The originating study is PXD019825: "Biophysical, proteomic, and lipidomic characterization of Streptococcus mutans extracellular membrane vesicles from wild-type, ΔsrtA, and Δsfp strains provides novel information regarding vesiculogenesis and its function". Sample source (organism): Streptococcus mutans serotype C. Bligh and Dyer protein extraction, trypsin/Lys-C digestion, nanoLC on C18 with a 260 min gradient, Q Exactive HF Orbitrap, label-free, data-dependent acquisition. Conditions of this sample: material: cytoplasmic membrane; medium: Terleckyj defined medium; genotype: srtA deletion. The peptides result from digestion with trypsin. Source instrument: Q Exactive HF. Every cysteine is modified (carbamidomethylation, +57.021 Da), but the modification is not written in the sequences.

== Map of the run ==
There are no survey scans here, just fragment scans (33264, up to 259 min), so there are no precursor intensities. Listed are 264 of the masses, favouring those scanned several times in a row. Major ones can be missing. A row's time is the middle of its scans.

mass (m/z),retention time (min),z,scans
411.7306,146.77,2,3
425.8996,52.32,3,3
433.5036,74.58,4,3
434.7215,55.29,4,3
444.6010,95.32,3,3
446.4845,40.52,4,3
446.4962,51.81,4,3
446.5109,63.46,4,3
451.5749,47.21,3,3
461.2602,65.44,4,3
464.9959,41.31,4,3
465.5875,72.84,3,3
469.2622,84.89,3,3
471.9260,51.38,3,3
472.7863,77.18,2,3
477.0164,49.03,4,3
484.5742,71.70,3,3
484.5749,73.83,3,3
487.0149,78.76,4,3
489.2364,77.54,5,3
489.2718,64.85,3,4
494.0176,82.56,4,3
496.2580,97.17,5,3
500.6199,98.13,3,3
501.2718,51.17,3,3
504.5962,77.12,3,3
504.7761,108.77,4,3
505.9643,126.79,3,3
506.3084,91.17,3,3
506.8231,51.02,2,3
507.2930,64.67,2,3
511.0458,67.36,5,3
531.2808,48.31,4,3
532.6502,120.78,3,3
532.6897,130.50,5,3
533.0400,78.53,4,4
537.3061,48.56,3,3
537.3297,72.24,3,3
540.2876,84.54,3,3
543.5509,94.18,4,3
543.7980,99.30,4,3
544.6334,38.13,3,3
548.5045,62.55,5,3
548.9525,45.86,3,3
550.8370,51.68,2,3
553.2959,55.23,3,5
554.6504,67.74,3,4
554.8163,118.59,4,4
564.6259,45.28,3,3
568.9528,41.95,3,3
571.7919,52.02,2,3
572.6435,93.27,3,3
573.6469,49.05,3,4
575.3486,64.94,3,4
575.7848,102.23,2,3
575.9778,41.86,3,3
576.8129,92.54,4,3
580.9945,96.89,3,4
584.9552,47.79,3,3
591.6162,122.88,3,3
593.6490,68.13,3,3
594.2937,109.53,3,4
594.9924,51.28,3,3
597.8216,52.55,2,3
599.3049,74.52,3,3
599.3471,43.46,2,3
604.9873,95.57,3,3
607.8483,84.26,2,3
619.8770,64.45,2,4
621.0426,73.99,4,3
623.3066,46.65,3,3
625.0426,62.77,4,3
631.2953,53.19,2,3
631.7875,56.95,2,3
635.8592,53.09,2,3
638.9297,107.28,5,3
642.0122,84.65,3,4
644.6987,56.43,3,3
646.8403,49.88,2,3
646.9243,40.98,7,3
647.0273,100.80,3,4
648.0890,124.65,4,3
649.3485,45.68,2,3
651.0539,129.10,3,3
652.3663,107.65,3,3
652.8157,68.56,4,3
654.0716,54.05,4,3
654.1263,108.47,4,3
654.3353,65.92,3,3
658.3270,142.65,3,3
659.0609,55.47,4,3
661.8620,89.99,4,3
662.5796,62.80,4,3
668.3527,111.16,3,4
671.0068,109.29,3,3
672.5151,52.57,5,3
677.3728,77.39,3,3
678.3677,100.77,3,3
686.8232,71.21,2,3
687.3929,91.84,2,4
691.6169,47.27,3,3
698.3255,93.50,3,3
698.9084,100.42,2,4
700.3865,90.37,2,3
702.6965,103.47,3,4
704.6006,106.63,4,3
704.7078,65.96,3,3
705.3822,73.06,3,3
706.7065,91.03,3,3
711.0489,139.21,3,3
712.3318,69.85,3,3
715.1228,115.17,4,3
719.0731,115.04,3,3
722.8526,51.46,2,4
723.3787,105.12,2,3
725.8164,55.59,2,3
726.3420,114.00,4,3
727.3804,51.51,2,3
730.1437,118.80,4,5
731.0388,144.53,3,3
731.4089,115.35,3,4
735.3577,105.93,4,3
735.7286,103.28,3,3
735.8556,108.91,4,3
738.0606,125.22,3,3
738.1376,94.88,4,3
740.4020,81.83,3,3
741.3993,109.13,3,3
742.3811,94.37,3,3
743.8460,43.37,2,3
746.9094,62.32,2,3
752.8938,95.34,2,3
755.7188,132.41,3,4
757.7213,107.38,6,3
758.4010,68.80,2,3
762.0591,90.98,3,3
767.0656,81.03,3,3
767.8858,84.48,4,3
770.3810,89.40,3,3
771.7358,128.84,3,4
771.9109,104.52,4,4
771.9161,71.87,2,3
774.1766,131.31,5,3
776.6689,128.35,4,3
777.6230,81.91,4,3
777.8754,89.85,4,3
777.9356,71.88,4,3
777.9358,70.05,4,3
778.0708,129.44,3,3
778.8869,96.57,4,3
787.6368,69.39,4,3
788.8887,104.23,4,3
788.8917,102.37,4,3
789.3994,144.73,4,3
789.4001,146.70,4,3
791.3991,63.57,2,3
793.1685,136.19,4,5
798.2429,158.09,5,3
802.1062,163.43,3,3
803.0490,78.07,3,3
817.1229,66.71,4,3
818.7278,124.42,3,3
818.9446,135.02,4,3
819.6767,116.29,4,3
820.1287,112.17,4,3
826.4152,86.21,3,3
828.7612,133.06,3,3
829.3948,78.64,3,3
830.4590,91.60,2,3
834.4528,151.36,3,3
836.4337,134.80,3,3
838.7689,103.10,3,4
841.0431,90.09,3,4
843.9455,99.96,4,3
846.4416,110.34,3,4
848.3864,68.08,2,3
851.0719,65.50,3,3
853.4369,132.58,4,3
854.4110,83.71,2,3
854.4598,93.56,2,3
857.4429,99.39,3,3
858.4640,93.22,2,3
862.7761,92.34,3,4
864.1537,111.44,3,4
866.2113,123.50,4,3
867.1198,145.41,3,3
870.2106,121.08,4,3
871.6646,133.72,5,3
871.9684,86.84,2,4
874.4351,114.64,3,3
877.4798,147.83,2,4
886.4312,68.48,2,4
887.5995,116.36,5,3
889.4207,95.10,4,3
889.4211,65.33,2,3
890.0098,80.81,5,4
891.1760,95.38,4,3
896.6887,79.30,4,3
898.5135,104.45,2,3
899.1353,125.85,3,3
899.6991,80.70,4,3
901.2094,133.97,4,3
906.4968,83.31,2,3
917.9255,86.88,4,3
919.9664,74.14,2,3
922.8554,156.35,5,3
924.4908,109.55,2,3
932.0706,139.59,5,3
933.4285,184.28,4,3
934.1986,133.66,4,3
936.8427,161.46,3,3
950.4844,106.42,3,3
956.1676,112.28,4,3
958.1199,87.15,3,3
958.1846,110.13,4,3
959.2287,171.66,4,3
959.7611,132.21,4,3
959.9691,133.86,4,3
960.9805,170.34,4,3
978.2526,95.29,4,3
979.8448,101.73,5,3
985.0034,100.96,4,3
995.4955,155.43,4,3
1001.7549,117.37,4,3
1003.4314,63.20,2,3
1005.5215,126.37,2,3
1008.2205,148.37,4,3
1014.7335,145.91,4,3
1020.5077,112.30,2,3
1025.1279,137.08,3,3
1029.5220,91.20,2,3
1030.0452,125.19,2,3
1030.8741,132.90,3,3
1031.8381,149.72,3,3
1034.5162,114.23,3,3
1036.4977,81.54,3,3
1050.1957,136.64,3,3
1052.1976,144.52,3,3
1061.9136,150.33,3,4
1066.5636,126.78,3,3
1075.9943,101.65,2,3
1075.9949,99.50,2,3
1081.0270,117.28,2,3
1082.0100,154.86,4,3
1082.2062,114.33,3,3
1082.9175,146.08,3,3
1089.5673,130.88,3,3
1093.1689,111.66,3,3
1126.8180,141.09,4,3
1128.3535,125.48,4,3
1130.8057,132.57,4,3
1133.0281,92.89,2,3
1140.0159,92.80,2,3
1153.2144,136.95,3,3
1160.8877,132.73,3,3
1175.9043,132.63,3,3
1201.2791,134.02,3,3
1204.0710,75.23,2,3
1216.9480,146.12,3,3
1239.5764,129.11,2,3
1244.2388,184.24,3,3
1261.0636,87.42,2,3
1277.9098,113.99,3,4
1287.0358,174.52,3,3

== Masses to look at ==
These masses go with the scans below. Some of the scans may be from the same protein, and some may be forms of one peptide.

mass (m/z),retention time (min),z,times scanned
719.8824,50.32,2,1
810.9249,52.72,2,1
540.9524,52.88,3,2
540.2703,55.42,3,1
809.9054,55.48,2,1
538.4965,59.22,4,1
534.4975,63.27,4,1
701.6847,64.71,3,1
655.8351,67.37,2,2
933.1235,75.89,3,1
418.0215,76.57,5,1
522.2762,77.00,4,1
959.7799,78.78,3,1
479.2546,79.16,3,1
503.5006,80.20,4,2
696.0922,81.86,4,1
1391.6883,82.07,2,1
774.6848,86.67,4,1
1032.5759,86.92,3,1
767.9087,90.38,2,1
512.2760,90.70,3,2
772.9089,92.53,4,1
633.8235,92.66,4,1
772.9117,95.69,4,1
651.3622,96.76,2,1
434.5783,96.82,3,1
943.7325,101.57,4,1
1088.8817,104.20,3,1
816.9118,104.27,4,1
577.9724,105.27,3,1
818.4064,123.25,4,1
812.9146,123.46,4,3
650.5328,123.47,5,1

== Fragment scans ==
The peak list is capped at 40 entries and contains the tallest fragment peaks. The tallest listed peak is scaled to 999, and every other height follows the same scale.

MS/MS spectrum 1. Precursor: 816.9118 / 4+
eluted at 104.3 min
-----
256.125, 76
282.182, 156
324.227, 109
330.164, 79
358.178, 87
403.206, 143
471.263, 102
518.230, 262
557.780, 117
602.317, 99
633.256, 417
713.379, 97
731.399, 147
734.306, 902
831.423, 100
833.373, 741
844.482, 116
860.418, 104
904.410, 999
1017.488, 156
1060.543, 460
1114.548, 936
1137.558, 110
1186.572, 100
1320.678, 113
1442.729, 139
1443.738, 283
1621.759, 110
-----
Peak labels: 403.206 y3, 518.230 y4, 633.256 y5, 734.306 y6, 833.373 y7, 904.410 y8, 1017.488 y9, 1114.548 y10, 557.780 y10++, 1621.759 y15, 731.399 b7, 844.482 b8, 1060.543 b10, 1320.678 b12, 713.379 b7-H2O, 282.182 internal API, 324.227 internal PLI, 330.164 internal ITD, 358.178 internal IM[Oxidation]P, 471.263 internal IM[Oxidation]PL, 602.317 internal PLIYD
First choice: TVSKDTVITDIM[Oxidation]PLIYDSAAPIAVTDDNNR (prob. 90%)

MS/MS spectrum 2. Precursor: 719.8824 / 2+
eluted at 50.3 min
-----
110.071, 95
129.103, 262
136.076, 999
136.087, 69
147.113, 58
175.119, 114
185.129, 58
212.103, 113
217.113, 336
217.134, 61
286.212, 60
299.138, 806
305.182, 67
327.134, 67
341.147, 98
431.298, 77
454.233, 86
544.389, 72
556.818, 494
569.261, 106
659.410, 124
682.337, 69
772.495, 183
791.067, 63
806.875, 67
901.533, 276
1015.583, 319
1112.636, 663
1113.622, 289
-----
Peak labels: 147.113 y1, 431.298 y4, 544.389 y5, 659.410 y6, 772.495 y7, 901.533 y8, 1015.583 y9, 1112.636 y10, 556.818 y10++, 327.134 b2, 129.103 y1-H2O, 299.138 a2, 212.103 internal PN, 341.147 internal PNE, 454.233 internal PNEL, 569.261 internal PNELD, 682.337 internal PNELDL, 136.076 imm Y
First choice: YYPNELDLVGKK (prob. 99%)

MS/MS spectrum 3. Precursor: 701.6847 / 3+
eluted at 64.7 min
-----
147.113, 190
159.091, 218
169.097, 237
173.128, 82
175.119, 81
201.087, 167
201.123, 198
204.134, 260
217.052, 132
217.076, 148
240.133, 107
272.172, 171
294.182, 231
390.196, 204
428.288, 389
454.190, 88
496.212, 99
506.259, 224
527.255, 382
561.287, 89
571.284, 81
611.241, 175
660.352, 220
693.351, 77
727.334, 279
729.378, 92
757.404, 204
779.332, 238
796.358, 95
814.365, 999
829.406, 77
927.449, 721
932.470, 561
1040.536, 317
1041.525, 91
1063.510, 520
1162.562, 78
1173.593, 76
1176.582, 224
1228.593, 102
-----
Peak labels: 147.113 y1, 204.134 y2, 390.196 y4, 527.255 y5, 727.334 y7, 814.365 y8, 927.449 y9, 1040.536 y10, 1228.593 y12, 561.287 b5, 660.352 b6, 932.470 b9, 1063.510 b10, 1176.582 b11, 796.358 y8-H2O, 729.378 b7-H2O, 173.128 internal LS-CO, 201.087 internal AE, 201.123 internal LS
First choice: KMMGLVSQGMILSAEHADGK (prob. 99%)

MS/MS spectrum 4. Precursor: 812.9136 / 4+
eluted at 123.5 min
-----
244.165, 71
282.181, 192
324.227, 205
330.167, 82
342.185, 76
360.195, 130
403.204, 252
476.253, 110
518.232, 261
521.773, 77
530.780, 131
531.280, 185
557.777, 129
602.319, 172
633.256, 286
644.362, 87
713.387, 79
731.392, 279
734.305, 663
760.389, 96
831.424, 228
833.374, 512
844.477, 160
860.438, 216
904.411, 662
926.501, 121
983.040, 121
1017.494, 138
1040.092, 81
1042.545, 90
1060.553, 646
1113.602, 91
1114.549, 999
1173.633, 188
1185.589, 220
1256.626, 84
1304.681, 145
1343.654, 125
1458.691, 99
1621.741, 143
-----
Against scan 1, this peptide measures about 15.99 Da lighter. Recurring here: scan 1's y5, y6, y7, y8, y9, y10, y10++ and y15. Shifted by that mass: that scan's b12 to 1304.681.
Peak labels: 403.204 y3, 518.232 y4, 633.256 y5, 734.305 y6, 833.374 y7, 904.411 y8, 1017.494 y9, 1114.549 y10, 557.777 y10++, 1185.589 y11, 1256.626 y12, 1343.654 y13, 1458.691 y14, 1621.741 y15, 531.280 b5, 731.392 b7, 844.477 b8, 1060.553 b10, 530.780 b10++, 1173.633 b11, 1304.681 b12, 713.387 b7-H2O, 1042.545 b10-H2O, 521.773 b10-H2O++, 282.181 internal API, 324.227 internal PLI, 330.167 internal ITD, 342.185 internal IMP, 602.319 internal PLIYD
First choice: TVSKDTVITDIMPLIYDSAAPIAVTDDNNR (prob. 99%)

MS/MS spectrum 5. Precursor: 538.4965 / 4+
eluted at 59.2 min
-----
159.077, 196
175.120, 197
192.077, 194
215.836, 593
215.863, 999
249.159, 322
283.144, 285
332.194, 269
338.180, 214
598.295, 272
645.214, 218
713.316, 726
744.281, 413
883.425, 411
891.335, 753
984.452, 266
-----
Peak labels: 332.194 y3, 598.295 y5, 713.316 y6, 883.425 y8, 645.214 b5, 744.281 b6, 891.335 b7, 159.077 internal TG
First choice: MM[Oxidation]NHDVFYLTGLDEHGQK (prob. 45%) / M[Oxidation]MNHDVFYLTGLDEHGQK (prob. 40%)

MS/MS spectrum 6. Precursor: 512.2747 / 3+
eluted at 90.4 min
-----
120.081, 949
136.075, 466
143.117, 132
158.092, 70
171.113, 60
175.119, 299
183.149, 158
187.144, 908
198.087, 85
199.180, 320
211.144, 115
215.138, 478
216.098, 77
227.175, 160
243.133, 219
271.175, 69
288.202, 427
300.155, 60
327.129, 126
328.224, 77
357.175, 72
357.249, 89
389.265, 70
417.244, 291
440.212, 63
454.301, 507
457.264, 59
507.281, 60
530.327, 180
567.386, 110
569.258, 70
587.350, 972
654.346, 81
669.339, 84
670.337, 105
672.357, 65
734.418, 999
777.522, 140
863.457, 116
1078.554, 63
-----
Peak labels: 175.119 y1, 288.202 y2, 417.244 y3, 530.327 y4, 587.350 y5, 734.418 y6, 863.457 y7, 1078.554 y9, 215.138 b2, 328.224 b3, 457.264 b4, 672.357 b6, 158.092 y1-NH3, 271.175 y2-NH3, 654.346 b6-H2O, 187.144 a2, 143.117 internal GL-CO, 171.113 internal GL, 198.087 internal NT-H2O, 199.180 internal IL-CO, 216.098 internal NT, 227.175 internal IL, 243.133 internal LE, 300.155 internal GLE, 357.175 internal LEN, 120.081 imm F
First choice: TILENTEFGLELR (prob. 99%)

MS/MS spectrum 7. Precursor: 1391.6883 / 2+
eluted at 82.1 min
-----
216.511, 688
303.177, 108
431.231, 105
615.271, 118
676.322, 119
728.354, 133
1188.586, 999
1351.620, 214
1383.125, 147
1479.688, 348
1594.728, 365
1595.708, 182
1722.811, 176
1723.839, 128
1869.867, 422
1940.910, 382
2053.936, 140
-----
Peak labels: 303.177 y2, 431.231 y3, 676.322 y6, 1188.586 y11, 1351.620 y12, 1479.688 y13, 1594.728 y14, 1722.811 y15, 1869.867 y16, 1940.910 y17, 615.271 b6, 728.354 b7
First choice: ALDNSNLLAFKDQYPSQLSGGMQQR with an M+1 precursor (prob. 99%)

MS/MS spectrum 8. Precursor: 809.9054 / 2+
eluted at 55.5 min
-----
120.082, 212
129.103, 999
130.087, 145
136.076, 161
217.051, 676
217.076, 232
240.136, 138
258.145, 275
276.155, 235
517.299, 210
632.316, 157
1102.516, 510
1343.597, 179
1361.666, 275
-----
Peak labels: 276.155 y2, 517.299 y4, 1361.666 y11, 258.145 b2, 1102.516 b9, 129.103 y1-H2O, 130.087 y1-NH3, 240.136 b2-H2O
First choice: KEMQDELLDLQEK (prob. 90%)

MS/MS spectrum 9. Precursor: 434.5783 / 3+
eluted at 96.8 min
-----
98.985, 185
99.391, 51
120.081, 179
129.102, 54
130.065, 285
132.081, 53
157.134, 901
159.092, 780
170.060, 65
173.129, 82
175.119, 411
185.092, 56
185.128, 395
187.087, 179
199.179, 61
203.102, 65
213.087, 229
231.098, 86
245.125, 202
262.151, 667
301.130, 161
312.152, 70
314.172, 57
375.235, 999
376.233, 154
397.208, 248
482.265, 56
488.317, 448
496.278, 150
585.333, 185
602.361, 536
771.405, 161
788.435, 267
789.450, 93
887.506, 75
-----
Peak labels: 175.119 y1, 262.151 y2, 375.235 y3, 488.317 y4, 602.361 y5, 788.435 y6, 887.506 y7, 185.128 b2, 314.172 b3, 245.125 y2-NH3, 585.333 y5-NH3, 771.405 y6-NH3, 397.208 b4-H2O, 496.278 b5-H2O, 157.134 a2, 203.102 internal ET-CO, 213.087 internal ET-H2O, 231.098 internal ET, 301.130 internal WN, 159.092 imm W
First choice: ALETVWNIISR (prob. 99%)

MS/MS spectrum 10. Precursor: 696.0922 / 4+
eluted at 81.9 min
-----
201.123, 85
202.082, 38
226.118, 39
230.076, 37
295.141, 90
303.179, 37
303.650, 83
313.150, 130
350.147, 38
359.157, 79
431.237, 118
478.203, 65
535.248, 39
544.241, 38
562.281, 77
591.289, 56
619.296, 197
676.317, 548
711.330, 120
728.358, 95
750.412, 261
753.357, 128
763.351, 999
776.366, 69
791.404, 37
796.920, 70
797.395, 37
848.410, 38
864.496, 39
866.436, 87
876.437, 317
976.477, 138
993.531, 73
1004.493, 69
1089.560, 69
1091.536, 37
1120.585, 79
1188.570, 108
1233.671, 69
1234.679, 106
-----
Peak labels: 303.179 y2, 431.237 y3, 562.281 y4, 619.296 y5, 676.317 y6, 763.351 y7, 876.437 y8, 1004.493 y9, 1091.536 y10, 1188.570 y11, 728.358 b7, 797.395 b14++, 711.330 b7-NH3, 201.123 internal LS, 202.082 internal NS, 230.076 internal DN, 295.141 internal PSQ-H2O, 313.150 internal PSQ, 535.248 internal KDQY
First choice: ALDNSNLLAFKDQYPSQLSGGMQQR (prob. 90%)

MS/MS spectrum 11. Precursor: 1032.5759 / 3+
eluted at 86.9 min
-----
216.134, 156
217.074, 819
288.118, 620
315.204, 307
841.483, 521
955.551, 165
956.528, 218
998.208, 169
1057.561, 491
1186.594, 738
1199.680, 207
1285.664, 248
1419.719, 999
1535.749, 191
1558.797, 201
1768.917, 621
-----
Peak labels: 841.483 y8, 956.528 y9, 1057.561 y10, 1186.594 y11, 1285.664 y12, 1558.797 y15, 1768.917 y17, 216.134 b2, 315.204 b3, 955.551 b9, 1199.680 b11
First choice: SKVLTAQNIMIKPLTTAVETDGPQVALTR (prob. 90%)

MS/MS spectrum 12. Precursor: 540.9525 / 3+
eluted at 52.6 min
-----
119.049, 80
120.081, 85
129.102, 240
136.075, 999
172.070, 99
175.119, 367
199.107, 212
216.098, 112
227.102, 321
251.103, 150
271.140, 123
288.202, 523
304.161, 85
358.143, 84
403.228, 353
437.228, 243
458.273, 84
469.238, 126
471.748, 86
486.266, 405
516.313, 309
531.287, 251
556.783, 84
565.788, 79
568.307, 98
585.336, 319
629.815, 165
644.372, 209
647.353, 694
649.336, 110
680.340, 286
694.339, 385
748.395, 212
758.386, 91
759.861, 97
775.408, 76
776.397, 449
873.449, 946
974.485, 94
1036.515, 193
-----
Peak labels: 175.119 y1, 304.161 y2, 403.228 y3, 516.313 y4, 647.353 y5, 776.397 y6, 873.449 y7, 437.228 y7++, 1036.515 y8, 486.266 b5, 585.336 b6, 748.395 b7, 974.485 b9, 758.386 y6-H2O, 199.107 b2-NH3, 469.238 b5-NH3, 568.307 b6-NH3, 458.273 a5, 172.070 internal GN, 227.102 internal PE, 271.140 internal GNV, 358.143 internal PEM, 136.075 imm Y
First choice: SKGNVVYPEMLVER (prob. 98%)

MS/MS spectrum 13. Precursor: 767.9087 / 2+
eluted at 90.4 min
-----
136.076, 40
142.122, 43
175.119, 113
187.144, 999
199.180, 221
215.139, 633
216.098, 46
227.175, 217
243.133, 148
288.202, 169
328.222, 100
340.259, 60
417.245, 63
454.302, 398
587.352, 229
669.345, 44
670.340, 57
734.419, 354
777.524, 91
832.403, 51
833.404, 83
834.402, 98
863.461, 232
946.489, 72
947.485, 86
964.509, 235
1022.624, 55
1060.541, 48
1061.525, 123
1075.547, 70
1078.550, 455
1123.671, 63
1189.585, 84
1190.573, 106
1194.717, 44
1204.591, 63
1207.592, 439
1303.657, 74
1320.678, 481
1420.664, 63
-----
The same neutral mass as scan 6, at another charge and at about the same time. Recurring here: that scan's b3, y1, y2, y3, y5, y6, y7 and y9.
Peak labels: 175.119 y1, 288.202 y2, 417.245 y3, 587.352 y5, 734.419 y6, 863.461 y7, 964.509 y8, 1078.550 y9, 1207.592 y10, 1320.678 y11, 215.139 b2, 328.222 b3, 946.489 y8-H2O, 947.485 y8-NH3, 1060.541 y9-H2O, 1061.525 y9-NH3, 1189.585 y10-H2O, 1190.573 y10-NH3, 1303.657 y11-NH3, 187.144 a2, 199.180 internal IL-CO, 216.098 internal NT, 227.175 internal IL, 243.133 internal LE
First choice: TILENTEFGLELR (prob. 99%)

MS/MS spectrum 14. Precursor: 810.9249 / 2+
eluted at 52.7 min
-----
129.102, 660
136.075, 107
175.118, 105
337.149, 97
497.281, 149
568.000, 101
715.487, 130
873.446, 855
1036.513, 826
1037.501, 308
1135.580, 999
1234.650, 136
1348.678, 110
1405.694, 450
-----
The same neutral mass as scan 12, at another charge and at about the same time. Shared peaks include scan 12's y1, y7 and y8.
Peak labels: 175.118 y1, 873.446 y7, 1036.513 y8, 1135.580 y9, 1234.650 y10, 1348.678 y11, 1405.694 y12, 136.075 imm Y
First choice: SKGNVVYPEMLVER (prob. 99%)

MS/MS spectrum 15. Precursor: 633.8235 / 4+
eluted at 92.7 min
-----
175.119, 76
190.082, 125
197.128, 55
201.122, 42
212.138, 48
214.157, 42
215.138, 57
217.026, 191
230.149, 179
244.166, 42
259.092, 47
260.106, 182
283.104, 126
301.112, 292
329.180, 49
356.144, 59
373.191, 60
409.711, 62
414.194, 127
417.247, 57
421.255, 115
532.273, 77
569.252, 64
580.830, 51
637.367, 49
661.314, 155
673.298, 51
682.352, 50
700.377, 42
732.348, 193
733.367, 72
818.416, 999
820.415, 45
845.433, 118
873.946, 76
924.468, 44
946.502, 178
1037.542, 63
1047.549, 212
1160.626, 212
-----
Peak labels: 175.119 y1, 421.255 y3, 818.416 y7, 409.711 y7++, 946.502 y8, 1047.549 y9, 1160.626 y10, 580.830 y10++, 637.367 y11++, 845.433 y15++, 873.946 y16++, 301.112 b3, 414.194 b4, 673.298 b6, 283.104 b3-H2O, 197.128 internal LT-H2O, 212.138 internal TK-H2O, 215.138 internal LT, 230.149 internal TK, 259.092 internal EE, 260.106 internal MQ, 329.180 internal IGTG, 373.191 internal QIM
First choice: DGQIMQIGTGEEILTKPANDFVR (prob. 99%)
Further peaks fit a co-eluting peptide: VLEENLPEEIAEDEIR [z=3] - 417.247 y3, 532.273 y4, 661.314 y5, 732.348 y6, 924.468 b8

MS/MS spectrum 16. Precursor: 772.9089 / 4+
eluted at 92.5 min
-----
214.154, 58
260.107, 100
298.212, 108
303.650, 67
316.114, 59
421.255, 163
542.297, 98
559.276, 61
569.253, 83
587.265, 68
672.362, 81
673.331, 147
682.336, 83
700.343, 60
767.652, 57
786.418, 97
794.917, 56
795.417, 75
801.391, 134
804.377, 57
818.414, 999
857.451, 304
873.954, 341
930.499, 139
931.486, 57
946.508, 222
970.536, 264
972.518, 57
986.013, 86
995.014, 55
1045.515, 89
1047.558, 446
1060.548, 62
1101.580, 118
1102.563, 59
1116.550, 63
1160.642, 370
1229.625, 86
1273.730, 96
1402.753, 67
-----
Against scan 15, this peptide measures about 556.34 Da heavier. Shared peaks include that scan's y3, y7, y8, y9, y10 and y16++. Shifted by that mass: scan 15's b3 to 857.451 (b8 here), b4 to 970.536 (b9 here), b6 to 1229.625 (b11 here).
Peak labels: 421.255 y3, 818.414 y7, 946.508 y8, 1047.558 y9, 1160.642 y10, 1273.730 y11, 1402.753 y12, 794.917 y14++, 873.954 y16++, 930.499 y17++, 298.212 b3, 857.451 b8, 970.536 b9, 1101.580 b10, 1229.625 b11, 801.391 y7-NH3, 986.013 y18-NH3++, 260.107 internal MQ, 316.114 internal GEE, 795.417 y14++ 13C
First choice: IALMKDGQIMQIGTGEEILTKPANDFVR (prob. 99%)

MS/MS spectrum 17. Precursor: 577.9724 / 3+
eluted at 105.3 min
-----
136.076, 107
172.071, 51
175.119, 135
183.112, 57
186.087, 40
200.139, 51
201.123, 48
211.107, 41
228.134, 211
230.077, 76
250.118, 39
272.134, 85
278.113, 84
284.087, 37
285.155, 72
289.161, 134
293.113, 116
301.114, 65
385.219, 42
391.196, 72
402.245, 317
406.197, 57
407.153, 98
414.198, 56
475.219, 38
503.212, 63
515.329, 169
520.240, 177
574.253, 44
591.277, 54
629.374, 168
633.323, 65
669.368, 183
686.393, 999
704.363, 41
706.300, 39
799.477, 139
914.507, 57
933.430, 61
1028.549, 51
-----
Peak labels: 175.119 y1, 289.161 y2, 402.245 y3, 515.329 y4, 629.374 y5, 686.393 y6, 799.477 y7, 914.507 y8, 1028.549 y9, 228.134 b2, 391.196 b3, 520.240 b4, 633.323 b5, 704.363 b6, 933.430 b8, 272.134 y2-NH3, 385.219 y3-NH3, 669.368 y6-NH3, 211.107 b2-NH3, 503.212 b4-NH3, 200.139 a2, 172.071 internal GN, 186.087 internal AN, 230.077 internal ND, 250.118 internal NY-CO, 278.113 internal NY, 285.155 internal LGN, 293.113 internal YE, 301.114 internal AND, 406.197 internal YEL, 407.153 internal NYE, 414.198 internal LAND, 136.076 imm Y
First choice: INYELANDLGNLLNR (prob. 99%)

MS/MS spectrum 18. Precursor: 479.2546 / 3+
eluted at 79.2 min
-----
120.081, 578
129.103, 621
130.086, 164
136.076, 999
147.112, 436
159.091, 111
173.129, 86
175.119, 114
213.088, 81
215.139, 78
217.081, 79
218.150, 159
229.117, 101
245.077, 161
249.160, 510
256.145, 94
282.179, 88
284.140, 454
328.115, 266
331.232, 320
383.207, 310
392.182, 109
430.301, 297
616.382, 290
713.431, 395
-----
Peak labels: 147.112 y1, 218.150 y2, 331.232 y3, 430.301 y4, 616.382 y5, 713.431 y6, 392.182 b3, 129.103 y1-H2O, 130.086 y1-NH3, 249.160 a2, 217.081 internal DE-CO, 229.117 internal ID, 245.077 internal DE, 256.145 internal PW-CO, 284.140 internal PW, 383.207 internal PWV, 136.076 imm Y, 159.091 imm W
First choice: YIDETTPWVLAK (prob. 99%)

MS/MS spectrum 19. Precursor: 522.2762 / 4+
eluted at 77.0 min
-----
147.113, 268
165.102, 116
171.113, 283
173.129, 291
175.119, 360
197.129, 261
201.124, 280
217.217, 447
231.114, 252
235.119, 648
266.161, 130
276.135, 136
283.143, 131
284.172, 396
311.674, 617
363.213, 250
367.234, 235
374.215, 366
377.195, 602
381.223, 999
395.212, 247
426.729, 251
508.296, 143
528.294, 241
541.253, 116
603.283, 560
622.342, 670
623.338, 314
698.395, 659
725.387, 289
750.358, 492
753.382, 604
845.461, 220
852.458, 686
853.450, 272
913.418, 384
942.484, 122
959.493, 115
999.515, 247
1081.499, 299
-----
Peak labels: 147.113 y1, 284.172 y2, 381.223 y3, 528.294 y4, 698.395 y6, 845.461 y7, 959.493 y8, 395.212 b3, 508.296 b4, 622.342 b5, 311.674 b5++, 753.382 b6, 377.195 b6++, 852.458 b7, 426.729 b7++, 999.515 b8, 853.450 b14++, 266.161 y2-H2O, 363.213 y3-H2O, 942.484 y8-NH3, 725.387 a6, 171.113 internal GL, 231.114 internal MV, 235.119 internal PH, 276.135 internal FQ
First choice: RHTLNMVFQNFGLFPHK (prob. 99%)

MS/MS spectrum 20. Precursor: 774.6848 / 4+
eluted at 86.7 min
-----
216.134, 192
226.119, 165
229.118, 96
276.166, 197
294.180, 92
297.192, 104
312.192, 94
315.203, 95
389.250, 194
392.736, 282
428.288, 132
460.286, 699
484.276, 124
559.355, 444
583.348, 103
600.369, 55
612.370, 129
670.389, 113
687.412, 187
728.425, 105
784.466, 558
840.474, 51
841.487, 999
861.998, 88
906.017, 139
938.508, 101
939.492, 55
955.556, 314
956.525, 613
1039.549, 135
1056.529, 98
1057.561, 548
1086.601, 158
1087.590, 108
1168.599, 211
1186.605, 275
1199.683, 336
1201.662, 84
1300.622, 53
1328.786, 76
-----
Same neutral mass as scan 11, at another charge and at about the same time. The peaks in common include scan 11's b2, b3, b9, b11, y8, y10 and y11.
Peak labels: 276.166 y2, 389.250 y3, 460.286 y4, 559.355 y5, 687.412 y6, 784.466 y7, 392.736 y7++, 841.487 y8, 1057.561 y10, 1186.605 y11, 216.134 b2, 315.203 b3, 428.288 b4, 600.369 b6, 728.425 b7, 955.556 b9, 1086.601 b10, 1199.683 b11, 906.017 b17++, 670.389 y6-NH3, 938.508 y9-H2O, 939.492 y9-NH3, 1039.549 y10-H2O, 1168.599 y11-H2O, 297.192 b3-H2O, 583.348 b6-NH3, 861.998 b16-NH3++, 226.119 internal PQ, 229.118 internal VE, 294.180 internal PLT-H2O, 312.192 internal PLT, 484.276 internal PLTTA
First choice: SKVLTAQNIMIKPLTTAVETDGPQVALTR (prob. 99%)

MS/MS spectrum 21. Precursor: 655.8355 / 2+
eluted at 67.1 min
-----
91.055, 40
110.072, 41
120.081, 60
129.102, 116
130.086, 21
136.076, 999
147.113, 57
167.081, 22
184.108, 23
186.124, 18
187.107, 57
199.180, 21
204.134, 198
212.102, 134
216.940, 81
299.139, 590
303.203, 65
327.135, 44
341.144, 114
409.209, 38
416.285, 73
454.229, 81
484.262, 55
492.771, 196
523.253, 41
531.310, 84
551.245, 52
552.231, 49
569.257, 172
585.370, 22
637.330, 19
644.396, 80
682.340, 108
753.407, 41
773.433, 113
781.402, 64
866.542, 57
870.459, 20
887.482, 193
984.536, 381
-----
Against scan 2, the neutral mass is about 128.09 Da lighter. Recurring here: that scan's b2 and y1. Shifted by that mass: that scan's y4 to 303.203 (y3 here), y5 to 416.285 (y4 here), y6 to 531.310 (y5 here), y7 to 644.396 (y6 here), y8 to 773.433 (y7 here).
Peak labels: 147.113 y1, 204.134 y2, 303.203 y3, 416.285 y4, 531.310 y5, 644.396 y6, 773.433 y7, 887.482 y8, 984.536 y9, 492.771 y9++, 327.135 b2, 129.102 y1-H2O, 130.086 y1-NH3, 186.124 y2-H2O, 187.107 y2-NH3, 870.459 y8-NH3, 484.262 y9-NH3++, 299.139 a2, 184.108 internal PN-CO, 212.102 internal PN, 341.144 internal PNE, 454.229 internal PNEL, 569.257 internal PNELD, 682.340 internal PNELDL, 136.076 imm Y
First choice: YYPNELDLVGK (prob. 99%)

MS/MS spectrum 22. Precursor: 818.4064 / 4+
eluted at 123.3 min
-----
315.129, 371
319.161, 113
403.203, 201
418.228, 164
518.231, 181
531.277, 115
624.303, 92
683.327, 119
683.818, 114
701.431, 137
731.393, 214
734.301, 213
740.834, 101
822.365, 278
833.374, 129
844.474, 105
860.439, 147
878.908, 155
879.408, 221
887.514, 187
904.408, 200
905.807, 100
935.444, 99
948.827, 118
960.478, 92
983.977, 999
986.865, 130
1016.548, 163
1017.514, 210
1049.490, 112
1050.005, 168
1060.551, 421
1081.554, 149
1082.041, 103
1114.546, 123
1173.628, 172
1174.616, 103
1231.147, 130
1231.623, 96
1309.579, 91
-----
Relative to scan 4, this peptide measures about 21.97 Da heavier. Shared peaks include scan 4's b10, b11, y3, y4, y6, y7, y8 and y10.
Peak labels: 403.203 y3, 518.231 y4, 734.301 y6, 833.374 y7, 904.408 y8, 1114.546 y10, 740.834 y14++, 822.365 y15++, 878.908 y16++, 935.444 y17++, 983.977 y18++, 1049.490 y19++, 531.277 b5, 731.393 b7, 844.474 b8, 1060.551 b10, 1173.628 b11, 624.303 internal PLIYD[Cation:Na], 879.408 y16++ 13C
First choice: TVSKDTVITDIMPLIYDSAAPIAVTDDNNR + a sodium ion in place of a proton (+21.982 Da) (site open) (prob. 90%)

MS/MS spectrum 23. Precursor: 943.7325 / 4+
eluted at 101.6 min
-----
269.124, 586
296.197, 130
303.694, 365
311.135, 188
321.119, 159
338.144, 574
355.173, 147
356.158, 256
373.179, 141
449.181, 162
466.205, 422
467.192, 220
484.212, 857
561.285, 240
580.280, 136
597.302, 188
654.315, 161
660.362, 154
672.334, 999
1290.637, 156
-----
Peak labels: 672.334 y7, 561.285 b5, 660.362 b6, 654.315 y7-H2O, 373.179 b3-H2O, 580.280 b11-NH3++, 269.124 internal PNG, 338.144 internal AEH, 356.158 internal PNGS, 484.212 internal PNGSQ, 597.302 internal PNGSQI
First choice: KMMGLVSQGMILSAEHADGKLTVLTVDSSVPNGSQIG with an M+1 precursor (prob. 55%) / something unlisted (prob. 45%)

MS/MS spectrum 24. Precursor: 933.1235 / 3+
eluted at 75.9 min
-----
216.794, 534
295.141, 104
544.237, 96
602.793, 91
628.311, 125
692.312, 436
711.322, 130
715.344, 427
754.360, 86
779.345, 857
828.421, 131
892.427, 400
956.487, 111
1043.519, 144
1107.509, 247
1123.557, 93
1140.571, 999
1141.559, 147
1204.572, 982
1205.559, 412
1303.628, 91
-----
Compared with scan 10, this peptide measures about 16.01 Da heavier. Shifted by that mass: that scan's y6 to 692.312, y7 to 779.345, y8 to 892.427, y11 to 1204.572.
Peak labels: 692.312 y6, 779.345 y7, 892.427 y8, 1107.509 y10, 1204.572 y11, 602.793 y11++, 628.311 y6-CH4SO, 715.344 y7-CH4SO, 956.487 y9-CH4SO, 1043.519 y10-CH4SO, 1140.571 y11-CH4SO, 1303.628 y12-CH4SO, 711.322 b7-NH3
First choice: ALDNSNLLAFKDQYPSQLSGGM[Oxidation]QQR (prob. 60%) / something unlisted (prob. 40%)

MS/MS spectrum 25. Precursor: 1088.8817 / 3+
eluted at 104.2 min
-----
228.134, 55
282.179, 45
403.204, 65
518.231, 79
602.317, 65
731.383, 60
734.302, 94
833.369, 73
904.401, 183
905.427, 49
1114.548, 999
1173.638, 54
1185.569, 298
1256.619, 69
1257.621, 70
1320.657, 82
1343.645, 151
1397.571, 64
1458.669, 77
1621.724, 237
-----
The same neutral mass as scan 1, in a different charge state and at about the same time. The peaks in common include scan 1's b12, y3, y4, y6, y7, y8, y10 and y15.
Peak labels: 403.204 y3, 518.231 y4, 734.302 y6, 833.369 y7, 904.401 y8, 1114.548 y10, 1185.569 y11, 1256.619 y12, 1343.645 y13, 1458.669 y14, 1621.724 y15, 731.383 b7, 1173.638 b11, 1320.657 b12, 282.179 internal API, 602.317 internal PLIYD, 1257.621 y12 13C
First choice: TVSKDTVITDIM[Oxidation]PLIYDSAAPIAVTDDNNR (prob. 90%)

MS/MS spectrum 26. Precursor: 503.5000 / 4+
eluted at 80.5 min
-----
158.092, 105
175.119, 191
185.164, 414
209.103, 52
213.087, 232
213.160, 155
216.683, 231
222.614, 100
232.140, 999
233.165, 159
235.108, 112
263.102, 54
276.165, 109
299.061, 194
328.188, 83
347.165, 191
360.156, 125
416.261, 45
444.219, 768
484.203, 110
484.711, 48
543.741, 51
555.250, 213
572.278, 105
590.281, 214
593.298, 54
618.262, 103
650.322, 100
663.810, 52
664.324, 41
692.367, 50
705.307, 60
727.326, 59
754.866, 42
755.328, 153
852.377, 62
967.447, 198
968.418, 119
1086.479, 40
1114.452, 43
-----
Peak labels: 175.119 y1, 232.140 y2, 347.165 y3, 444.219 y4, 222.614 y4++, 572.278 y5, 213.160 b2, 328.188 b3, 590.281 b10++, 663.810 b11++, 158.092 y1-NH3, 555.250 y5-NH3, 185.164 a2, 209.103 internal HA, 213.087 internal PD, 235.108 internal DF-CO, 263.102 internal DF, 360.156 internal PDF
First choice: LVDFFHAHPDFIQPDGR (prob. 99%)

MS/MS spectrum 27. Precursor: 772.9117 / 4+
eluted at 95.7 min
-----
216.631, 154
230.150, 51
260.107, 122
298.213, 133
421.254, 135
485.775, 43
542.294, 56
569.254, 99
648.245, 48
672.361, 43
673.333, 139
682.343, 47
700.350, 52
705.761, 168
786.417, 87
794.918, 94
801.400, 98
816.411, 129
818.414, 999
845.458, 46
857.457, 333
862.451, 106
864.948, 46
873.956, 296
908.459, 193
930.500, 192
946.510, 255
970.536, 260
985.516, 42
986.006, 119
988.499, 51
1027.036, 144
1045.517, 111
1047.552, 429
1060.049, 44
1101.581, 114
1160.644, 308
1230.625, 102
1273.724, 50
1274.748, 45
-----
Same precursor as scan 16, but 3 min later. The peaks in common include scan 16's y7, y8, y9, y10, y11, y14++, y16++ and y17++.
Peak labels: 421.254 y3, 818.414 y7, 946.510 y8, 1047.552 y9, 1160.644 y10, 1273.724 y11, 794.918 y14++, 845.458 y15++, 873.956 y16++, 930.500 y17++, 1060.049 y19++, 298.213 b3, 857.457 b8, 970.536 b9, 485.775 b9++, 1101.581 b10, 908.459 b17++, 801.400 y7-NH3, 786.417 y14-NH3++, 864.948 y16-H2O++, 985.516 y18-H2O++, 986.006 y18-NH3++, 542.294 b10-H2O++, 230.150 internal TK, 260.107 internal MQ
First choice: IALMKDGQIMQIGTGEEILTKPANDFVR (prob. 99%)

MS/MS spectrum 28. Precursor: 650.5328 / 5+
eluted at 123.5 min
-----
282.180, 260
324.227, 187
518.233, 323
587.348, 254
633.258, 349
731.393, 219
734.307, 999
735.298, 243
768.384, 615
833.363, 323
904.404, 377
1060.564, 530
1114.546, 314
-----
Same neutral mass as scan 4, at another charge and at about the same time. Shared peaks include that scan's b7, b10, y4, y5, y6, y7, y8 and y10.
Peak labels: 518.233 y4, 633.258 y5, 734.307 y6, 833.363 y7, 904.404 y8, 1114.546 y10, 731.393 b7, 1060.564 b10, 282.180 internal API, 324.227 internal PLI
First choice: TVSKDTVITDIMPLIYDSAAPIAVTDDNNR (prob. 90%)

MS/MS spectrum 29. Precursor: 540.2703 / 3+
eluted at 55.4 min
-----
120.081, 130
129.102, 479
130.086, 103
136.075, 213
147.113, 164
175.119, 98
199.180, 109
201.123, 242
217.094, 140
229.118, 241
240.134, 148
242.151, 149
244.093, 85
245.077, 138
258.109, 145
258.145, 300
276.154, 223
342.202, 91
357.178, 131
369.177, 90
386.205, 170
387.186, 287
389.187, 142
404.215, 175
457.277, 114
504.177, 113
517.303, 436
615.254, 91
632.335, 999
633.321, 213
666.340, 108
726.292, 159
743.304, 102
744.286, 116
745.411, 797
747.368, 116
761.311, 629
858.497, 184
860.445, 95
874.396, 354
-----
Same neutral mass as scan 8, at another charge and at about the same time. The peaks in common include scan 8's b2, y2 and y4.
Peak labels: 147.113 y1, 276.154 y2, 404.215 y3, 517.303 y4, 632.335 y5, 745.411 y6, 858.497 y7, 258.145 b2, 389.187 b3, 761.311 b6, 874.396 b7, 129.102 y1-H2O, 130.086 y1-NH3, 386.205 y3-H2O, 387.186 y3-NH3, 240.134 b2-H2O, 615.254 b5-NH3, 743.304 b6-H2O, 744.286 b6-NH3, 201.123 internal LD-CO, 229.118 internal LD, 242.151 internal LQ, 244.093 internal QD, 245.077 internal DE, 258.109 internal QE, 342.202 internal LLD, 357.178 internal DLQ, 504.177 internal EMQD
First choice: KEMQDELLDLQEK (prob. 99%)

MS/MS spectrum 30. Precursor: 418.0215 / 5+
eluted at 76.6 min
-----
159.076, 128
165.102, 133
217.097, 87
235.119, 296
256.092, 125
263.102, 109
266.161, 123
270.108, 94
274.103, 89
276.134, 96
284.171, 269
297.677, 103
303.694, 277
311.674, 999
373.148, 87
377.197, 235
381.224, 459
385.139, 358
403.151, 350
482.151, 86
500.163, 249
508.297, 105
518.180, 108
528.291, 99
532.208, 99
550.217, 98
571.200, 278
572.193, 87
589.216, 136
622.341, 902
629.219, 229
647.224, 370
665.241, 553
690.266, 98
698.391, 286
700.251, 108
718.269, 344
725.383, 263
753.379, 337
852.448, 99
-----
Same neutral mass as scan 19, in a different charge state and at about the same time. Shared peaks include scan 19's b5++, b6, b6++, b7, y2, y3, y4 and y6.
Peak labels: 284.171 y2, 381.224 y3, 528.291 y4, 698.391 y6, 508.297 b4, 622.341 b5, 311.674 b5++, 753.379 b6, 377.197 b6++, 852.448 b7, 266.161 y2-H2O, 725.383 a6, 235.119 internal PH, 276.134 internal FQ
First choice: RHTLNMVFQNFGLFPHK (prob. 99%)

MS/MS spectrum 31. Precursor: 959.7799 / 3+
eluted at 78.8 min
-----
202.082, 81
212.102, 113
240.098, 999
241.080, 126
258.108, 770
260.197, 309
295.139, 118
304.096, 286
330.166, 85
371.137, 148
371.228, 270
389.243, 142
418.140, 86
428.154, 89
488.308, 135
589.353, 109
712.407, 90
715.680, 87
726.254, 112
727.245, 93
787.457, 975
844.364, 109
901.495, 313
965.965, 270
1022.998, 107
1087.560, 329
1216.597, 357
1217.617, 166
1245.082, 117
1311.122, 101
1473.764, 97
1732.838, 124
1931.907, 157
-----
Peak labels: 260.197 y2, 389.243 y3, 488.308 y4, 589.353 y5, 787.457 y7, 901.495 y8, 1087.560 y9, 1216.597 y10, 1473.764 y12, 965.965 y16++, 258.108 b2, 371.228 y3-H2O, 240.098 b2-H2O, 241.080 b2-NH3, 371.137 b3-H2O, 428.154 b4-H2O, 202.082 internal NS, 212.102 internal NP, 304.096 internal MGD, 330.166 internal TVE, 418.140 internal MGDN
First choice: EQMGDNSAIAQEEEKEWNPTTVELK with an M+1 precursor (prob. 60%) / EQMGDN[Deamidated]SAIAQEEEKEWNPTTVELK (prob. 15%) / EQMGDNSAIAQ[Deamidated]EEEKEWNPTTVELK (prob. 10%) / something unlisted (prob. 15%)

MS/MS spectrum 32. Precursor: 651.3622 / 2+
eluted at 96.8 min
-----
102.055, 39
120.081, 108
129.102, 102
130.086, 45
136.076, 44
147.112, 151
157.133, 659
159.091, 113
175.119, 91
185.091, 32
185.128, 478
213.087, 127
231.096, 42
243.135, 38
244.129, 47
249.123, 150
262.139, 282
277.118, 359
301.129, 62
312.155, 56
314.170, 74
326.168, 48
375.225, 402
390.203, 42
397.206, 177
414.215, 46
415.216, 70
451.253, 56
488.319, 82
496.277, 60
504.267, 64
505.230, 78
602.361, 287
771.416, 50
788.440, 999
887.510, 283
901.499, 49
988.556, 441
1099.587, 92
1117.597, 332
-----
Same neutral mass as scan 9, in a different charge state and at about the same time. Shared peaks include that scan's b2, b3, y1, y4, y5, y6 and y7.
Peak labels: 175.119 y1, 488.319 y4, 602.361 y5, 788.440 y6, 887.510 y7, 988.556 y8, 1117.597 y9, 185.128 b2, 314.170 b3, 415.216 b4, 771.416 y6-NH3, 1099.587 y9-H2O, 397.206 b4-H2O, 496.277 b5-H2O, 157.133 a2, 213.087 internal ET-H2O, 231.096 internal ET, 243.135 internal LE, 301.129 internal WN, 414.215 internal WNI, 102.055 imm E, 159.091 imm W
First choice: ALETVWNIISR (prob. 99%)

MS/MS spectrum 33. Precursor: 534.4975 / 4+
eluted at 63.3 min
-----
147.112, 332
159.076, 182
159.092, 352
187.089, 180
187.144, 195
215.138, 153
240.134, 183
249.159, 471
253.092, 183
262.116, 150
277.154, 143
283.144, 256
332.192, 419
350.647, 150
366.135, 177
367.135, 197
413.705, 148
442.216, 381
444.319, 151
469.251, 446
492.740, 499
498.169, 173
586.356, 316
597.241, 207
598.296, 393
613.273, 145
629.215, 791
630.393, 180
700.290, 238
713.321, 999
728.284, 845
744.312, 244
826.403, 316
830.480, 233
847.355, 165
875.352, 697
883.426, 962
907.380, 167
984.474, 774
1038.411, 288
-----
Peak labels: 147.112 y1, 332.192 y3, 469.251 y4, 598.296 y5, 713.321 y6, 826.403 y7, 413.705 y7++, 883.426 y8, 442.216 y8++, 984.474 y9, 492.740 y9++, 629.215 b5, 728.284 b6, 875.352 b7, 1038.411 b8, 700.290 a6, 847.355 a7, 159.076 internal TG, 187.144 internal LT-CO, 215.138 internal LT, 249.159 internal YL-CO, 253.092 internal HD, 277.154 internal YL, 367.135 internal NHD
First choice: MMNHDVFYLTGLDEHGQK (prob. 99%)

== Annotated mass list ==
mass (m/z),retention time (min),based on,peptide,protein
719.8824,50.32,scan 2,YYPNELDLVGKK,metS
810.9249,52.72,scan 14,SKGNVVYPEMLVER,metS
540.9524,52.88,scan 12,SKGNVVYPEMLVER,metS
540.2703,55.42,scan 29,KEMQDELLDLQEK,Quaternary amine transport ATP-binding protein (A0AAX1K3U8)
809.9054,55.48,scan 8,KEMQDELLDLQEK,Quaternary amine transport ATP-binding protein (A0AAX1K3U8)
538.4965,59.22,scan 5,MM[Oxidation]NHDVFYLTGLDEHGQK (site uncertain),metS
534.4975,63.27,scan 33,MMNHDVFYLTGLDEHGQK,metS
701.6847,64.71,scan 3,KMMGLVSQGMILSAEHADGK,metS
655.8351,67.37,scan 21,YYPNELDLVGK,metS
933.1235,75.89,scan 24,ALDNSNLLAFKDQYPSQLSGGM[Oxidation]QQR (uncertain),"Quaternary amine transport ATP-binding protein (A0AAX1K3U8), if the peptide is right"
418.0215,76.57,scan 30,RHTLNMVFQNFGLFPHK,Quaternary amine transport ATP-binding protein (A0AAX1K3U8)
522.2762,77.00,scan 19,RHTLNMVFQNFGLFPHK,Quaternary amine transport ATP-binding protein (A0AAX1K3U8)
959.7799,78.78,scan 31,EQMGDNSAIAQEEEKEWNPTTVELK with an M+1 precursor (modification uncertain),metS
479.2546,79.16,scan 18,YIDETTPWVLAK,metS
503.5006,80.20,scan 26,LVDFFHAHPDFIQPDGR,metS
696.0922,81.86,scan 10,ALDNSNLLAFKDQYPSQLSGGMQQR,Quaternary amine transport ATP-binding protein (A0AAX1K3U8)
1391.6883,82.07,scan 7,ALDNSNLLAFKDQYPSQLSGGMQQR with an M+1 precursor,Quaternary amine transport ATP-binding protein (A0AAX1K3U8)
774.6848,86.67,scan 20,SKVLTAQNIMIKPLTTAVETDGPQVALTR,Quaternary amine transport ATP-binding protein (A0AAX1K3U8)
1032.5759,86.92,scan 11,SKVLTAQNIMIKPLTTAVETDGPQVALTR,Quaternary amine transport ATP-binding protein (A0AAX1K3U8)
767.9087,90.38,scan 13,TILENTEFGLELR,Quaternary amine transport ATP-binding protein (A0AAX1K3U8)
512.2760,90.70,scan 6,TILENTEFGLELR,Quaternary amine transport ATP-binding protein (A0AAX1K3U8)
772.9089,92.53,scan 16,IALMKDGQIMQIGTGEEILTKPANDFVR,Quaternary amine transport ATP-binding protein (A0AAX1K3U8)
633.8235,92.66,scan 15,DGQIMQIGTGEEILTKPANDFVR,Quaternary amine transport ATP-binding protein (A0AAX1K3U8)
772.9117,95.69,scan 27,IALMKDGQIMQIGTGEEILTKPANDFVR,Quaternary amine transport ATP-binding protein (A0AAX1K3U8)
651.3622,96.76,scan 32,ALETVWNIISR,metS
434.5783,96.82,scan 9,ALETVWNIISR,metS
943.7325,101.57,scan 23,KMMGLVSQGMILSAEHADGKLTVLTVDSSVPNGSQIG with an M+1 precursor (uncertain),"metS, if the peptide is right"
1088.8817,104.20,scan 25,TVSKDTVITDIM[Oxidation]PLIYDSAAPIAVTDDNNR,Quaternary amine transport ATP-binding protein (A0AAX1K3U8)
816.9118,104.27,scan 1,TVSKDTVITDIM[Oxidation]PLIYDSAAPIAVTDDNNR,Quaternary amine transport ATP-binding protein (A0AAX1K3U8)
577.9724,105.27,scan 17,INYELANDLGNLLNR,metS
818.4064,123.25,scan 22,"TVSKDTVITDIMPLIYDSAAPIAVTDDNNR and a sodium ion in place of a proton (+21.982 Da), position not fixed by the fragments",Quaternary amine transport ATP-binding protein (A0AAX1K3U8)
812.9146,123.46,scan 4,TVSKDTVITDIMPLIYDSAAPIAVTDDNNR,Quaternary amine transport ATP-binding protein (A0AAX1K3U8)
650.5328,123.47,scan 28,TVSKDTVITDIMPLIYDSAAPIAVTDDNNR,Quaternary amine transport ATP-binding protein (A0AAX1K3U8)

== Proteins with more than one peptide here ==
- Scans 1, 4, 6, 7, 8, 10, 11, 13, 15, 16, 19, 20, 22, 25, 27, 28, 29 and 30: 8 peptides of Quaternary amine transport ATP-binding protein (IGS65_002935, A0AAX1K3U8). These scans cover residues 104-133, 147-171, 200-212, 234-261, 270-298 and 345-374 of its 402 residues. Scan 24 may belong here too.
- Scans 2, 3, 5, 9, 12, 14, 17, 18, 21, 26, 31, 32 and 33: 10 peptides of Methionine--tRNA ligase (metS, Q8DSW8). These scans cover residues 40-57, 182-198, 314-327, 358-372, 422-432, 436-447, 532-556, 611-622 and 633-652 of its 669 residues. Scan 23 may belong here too.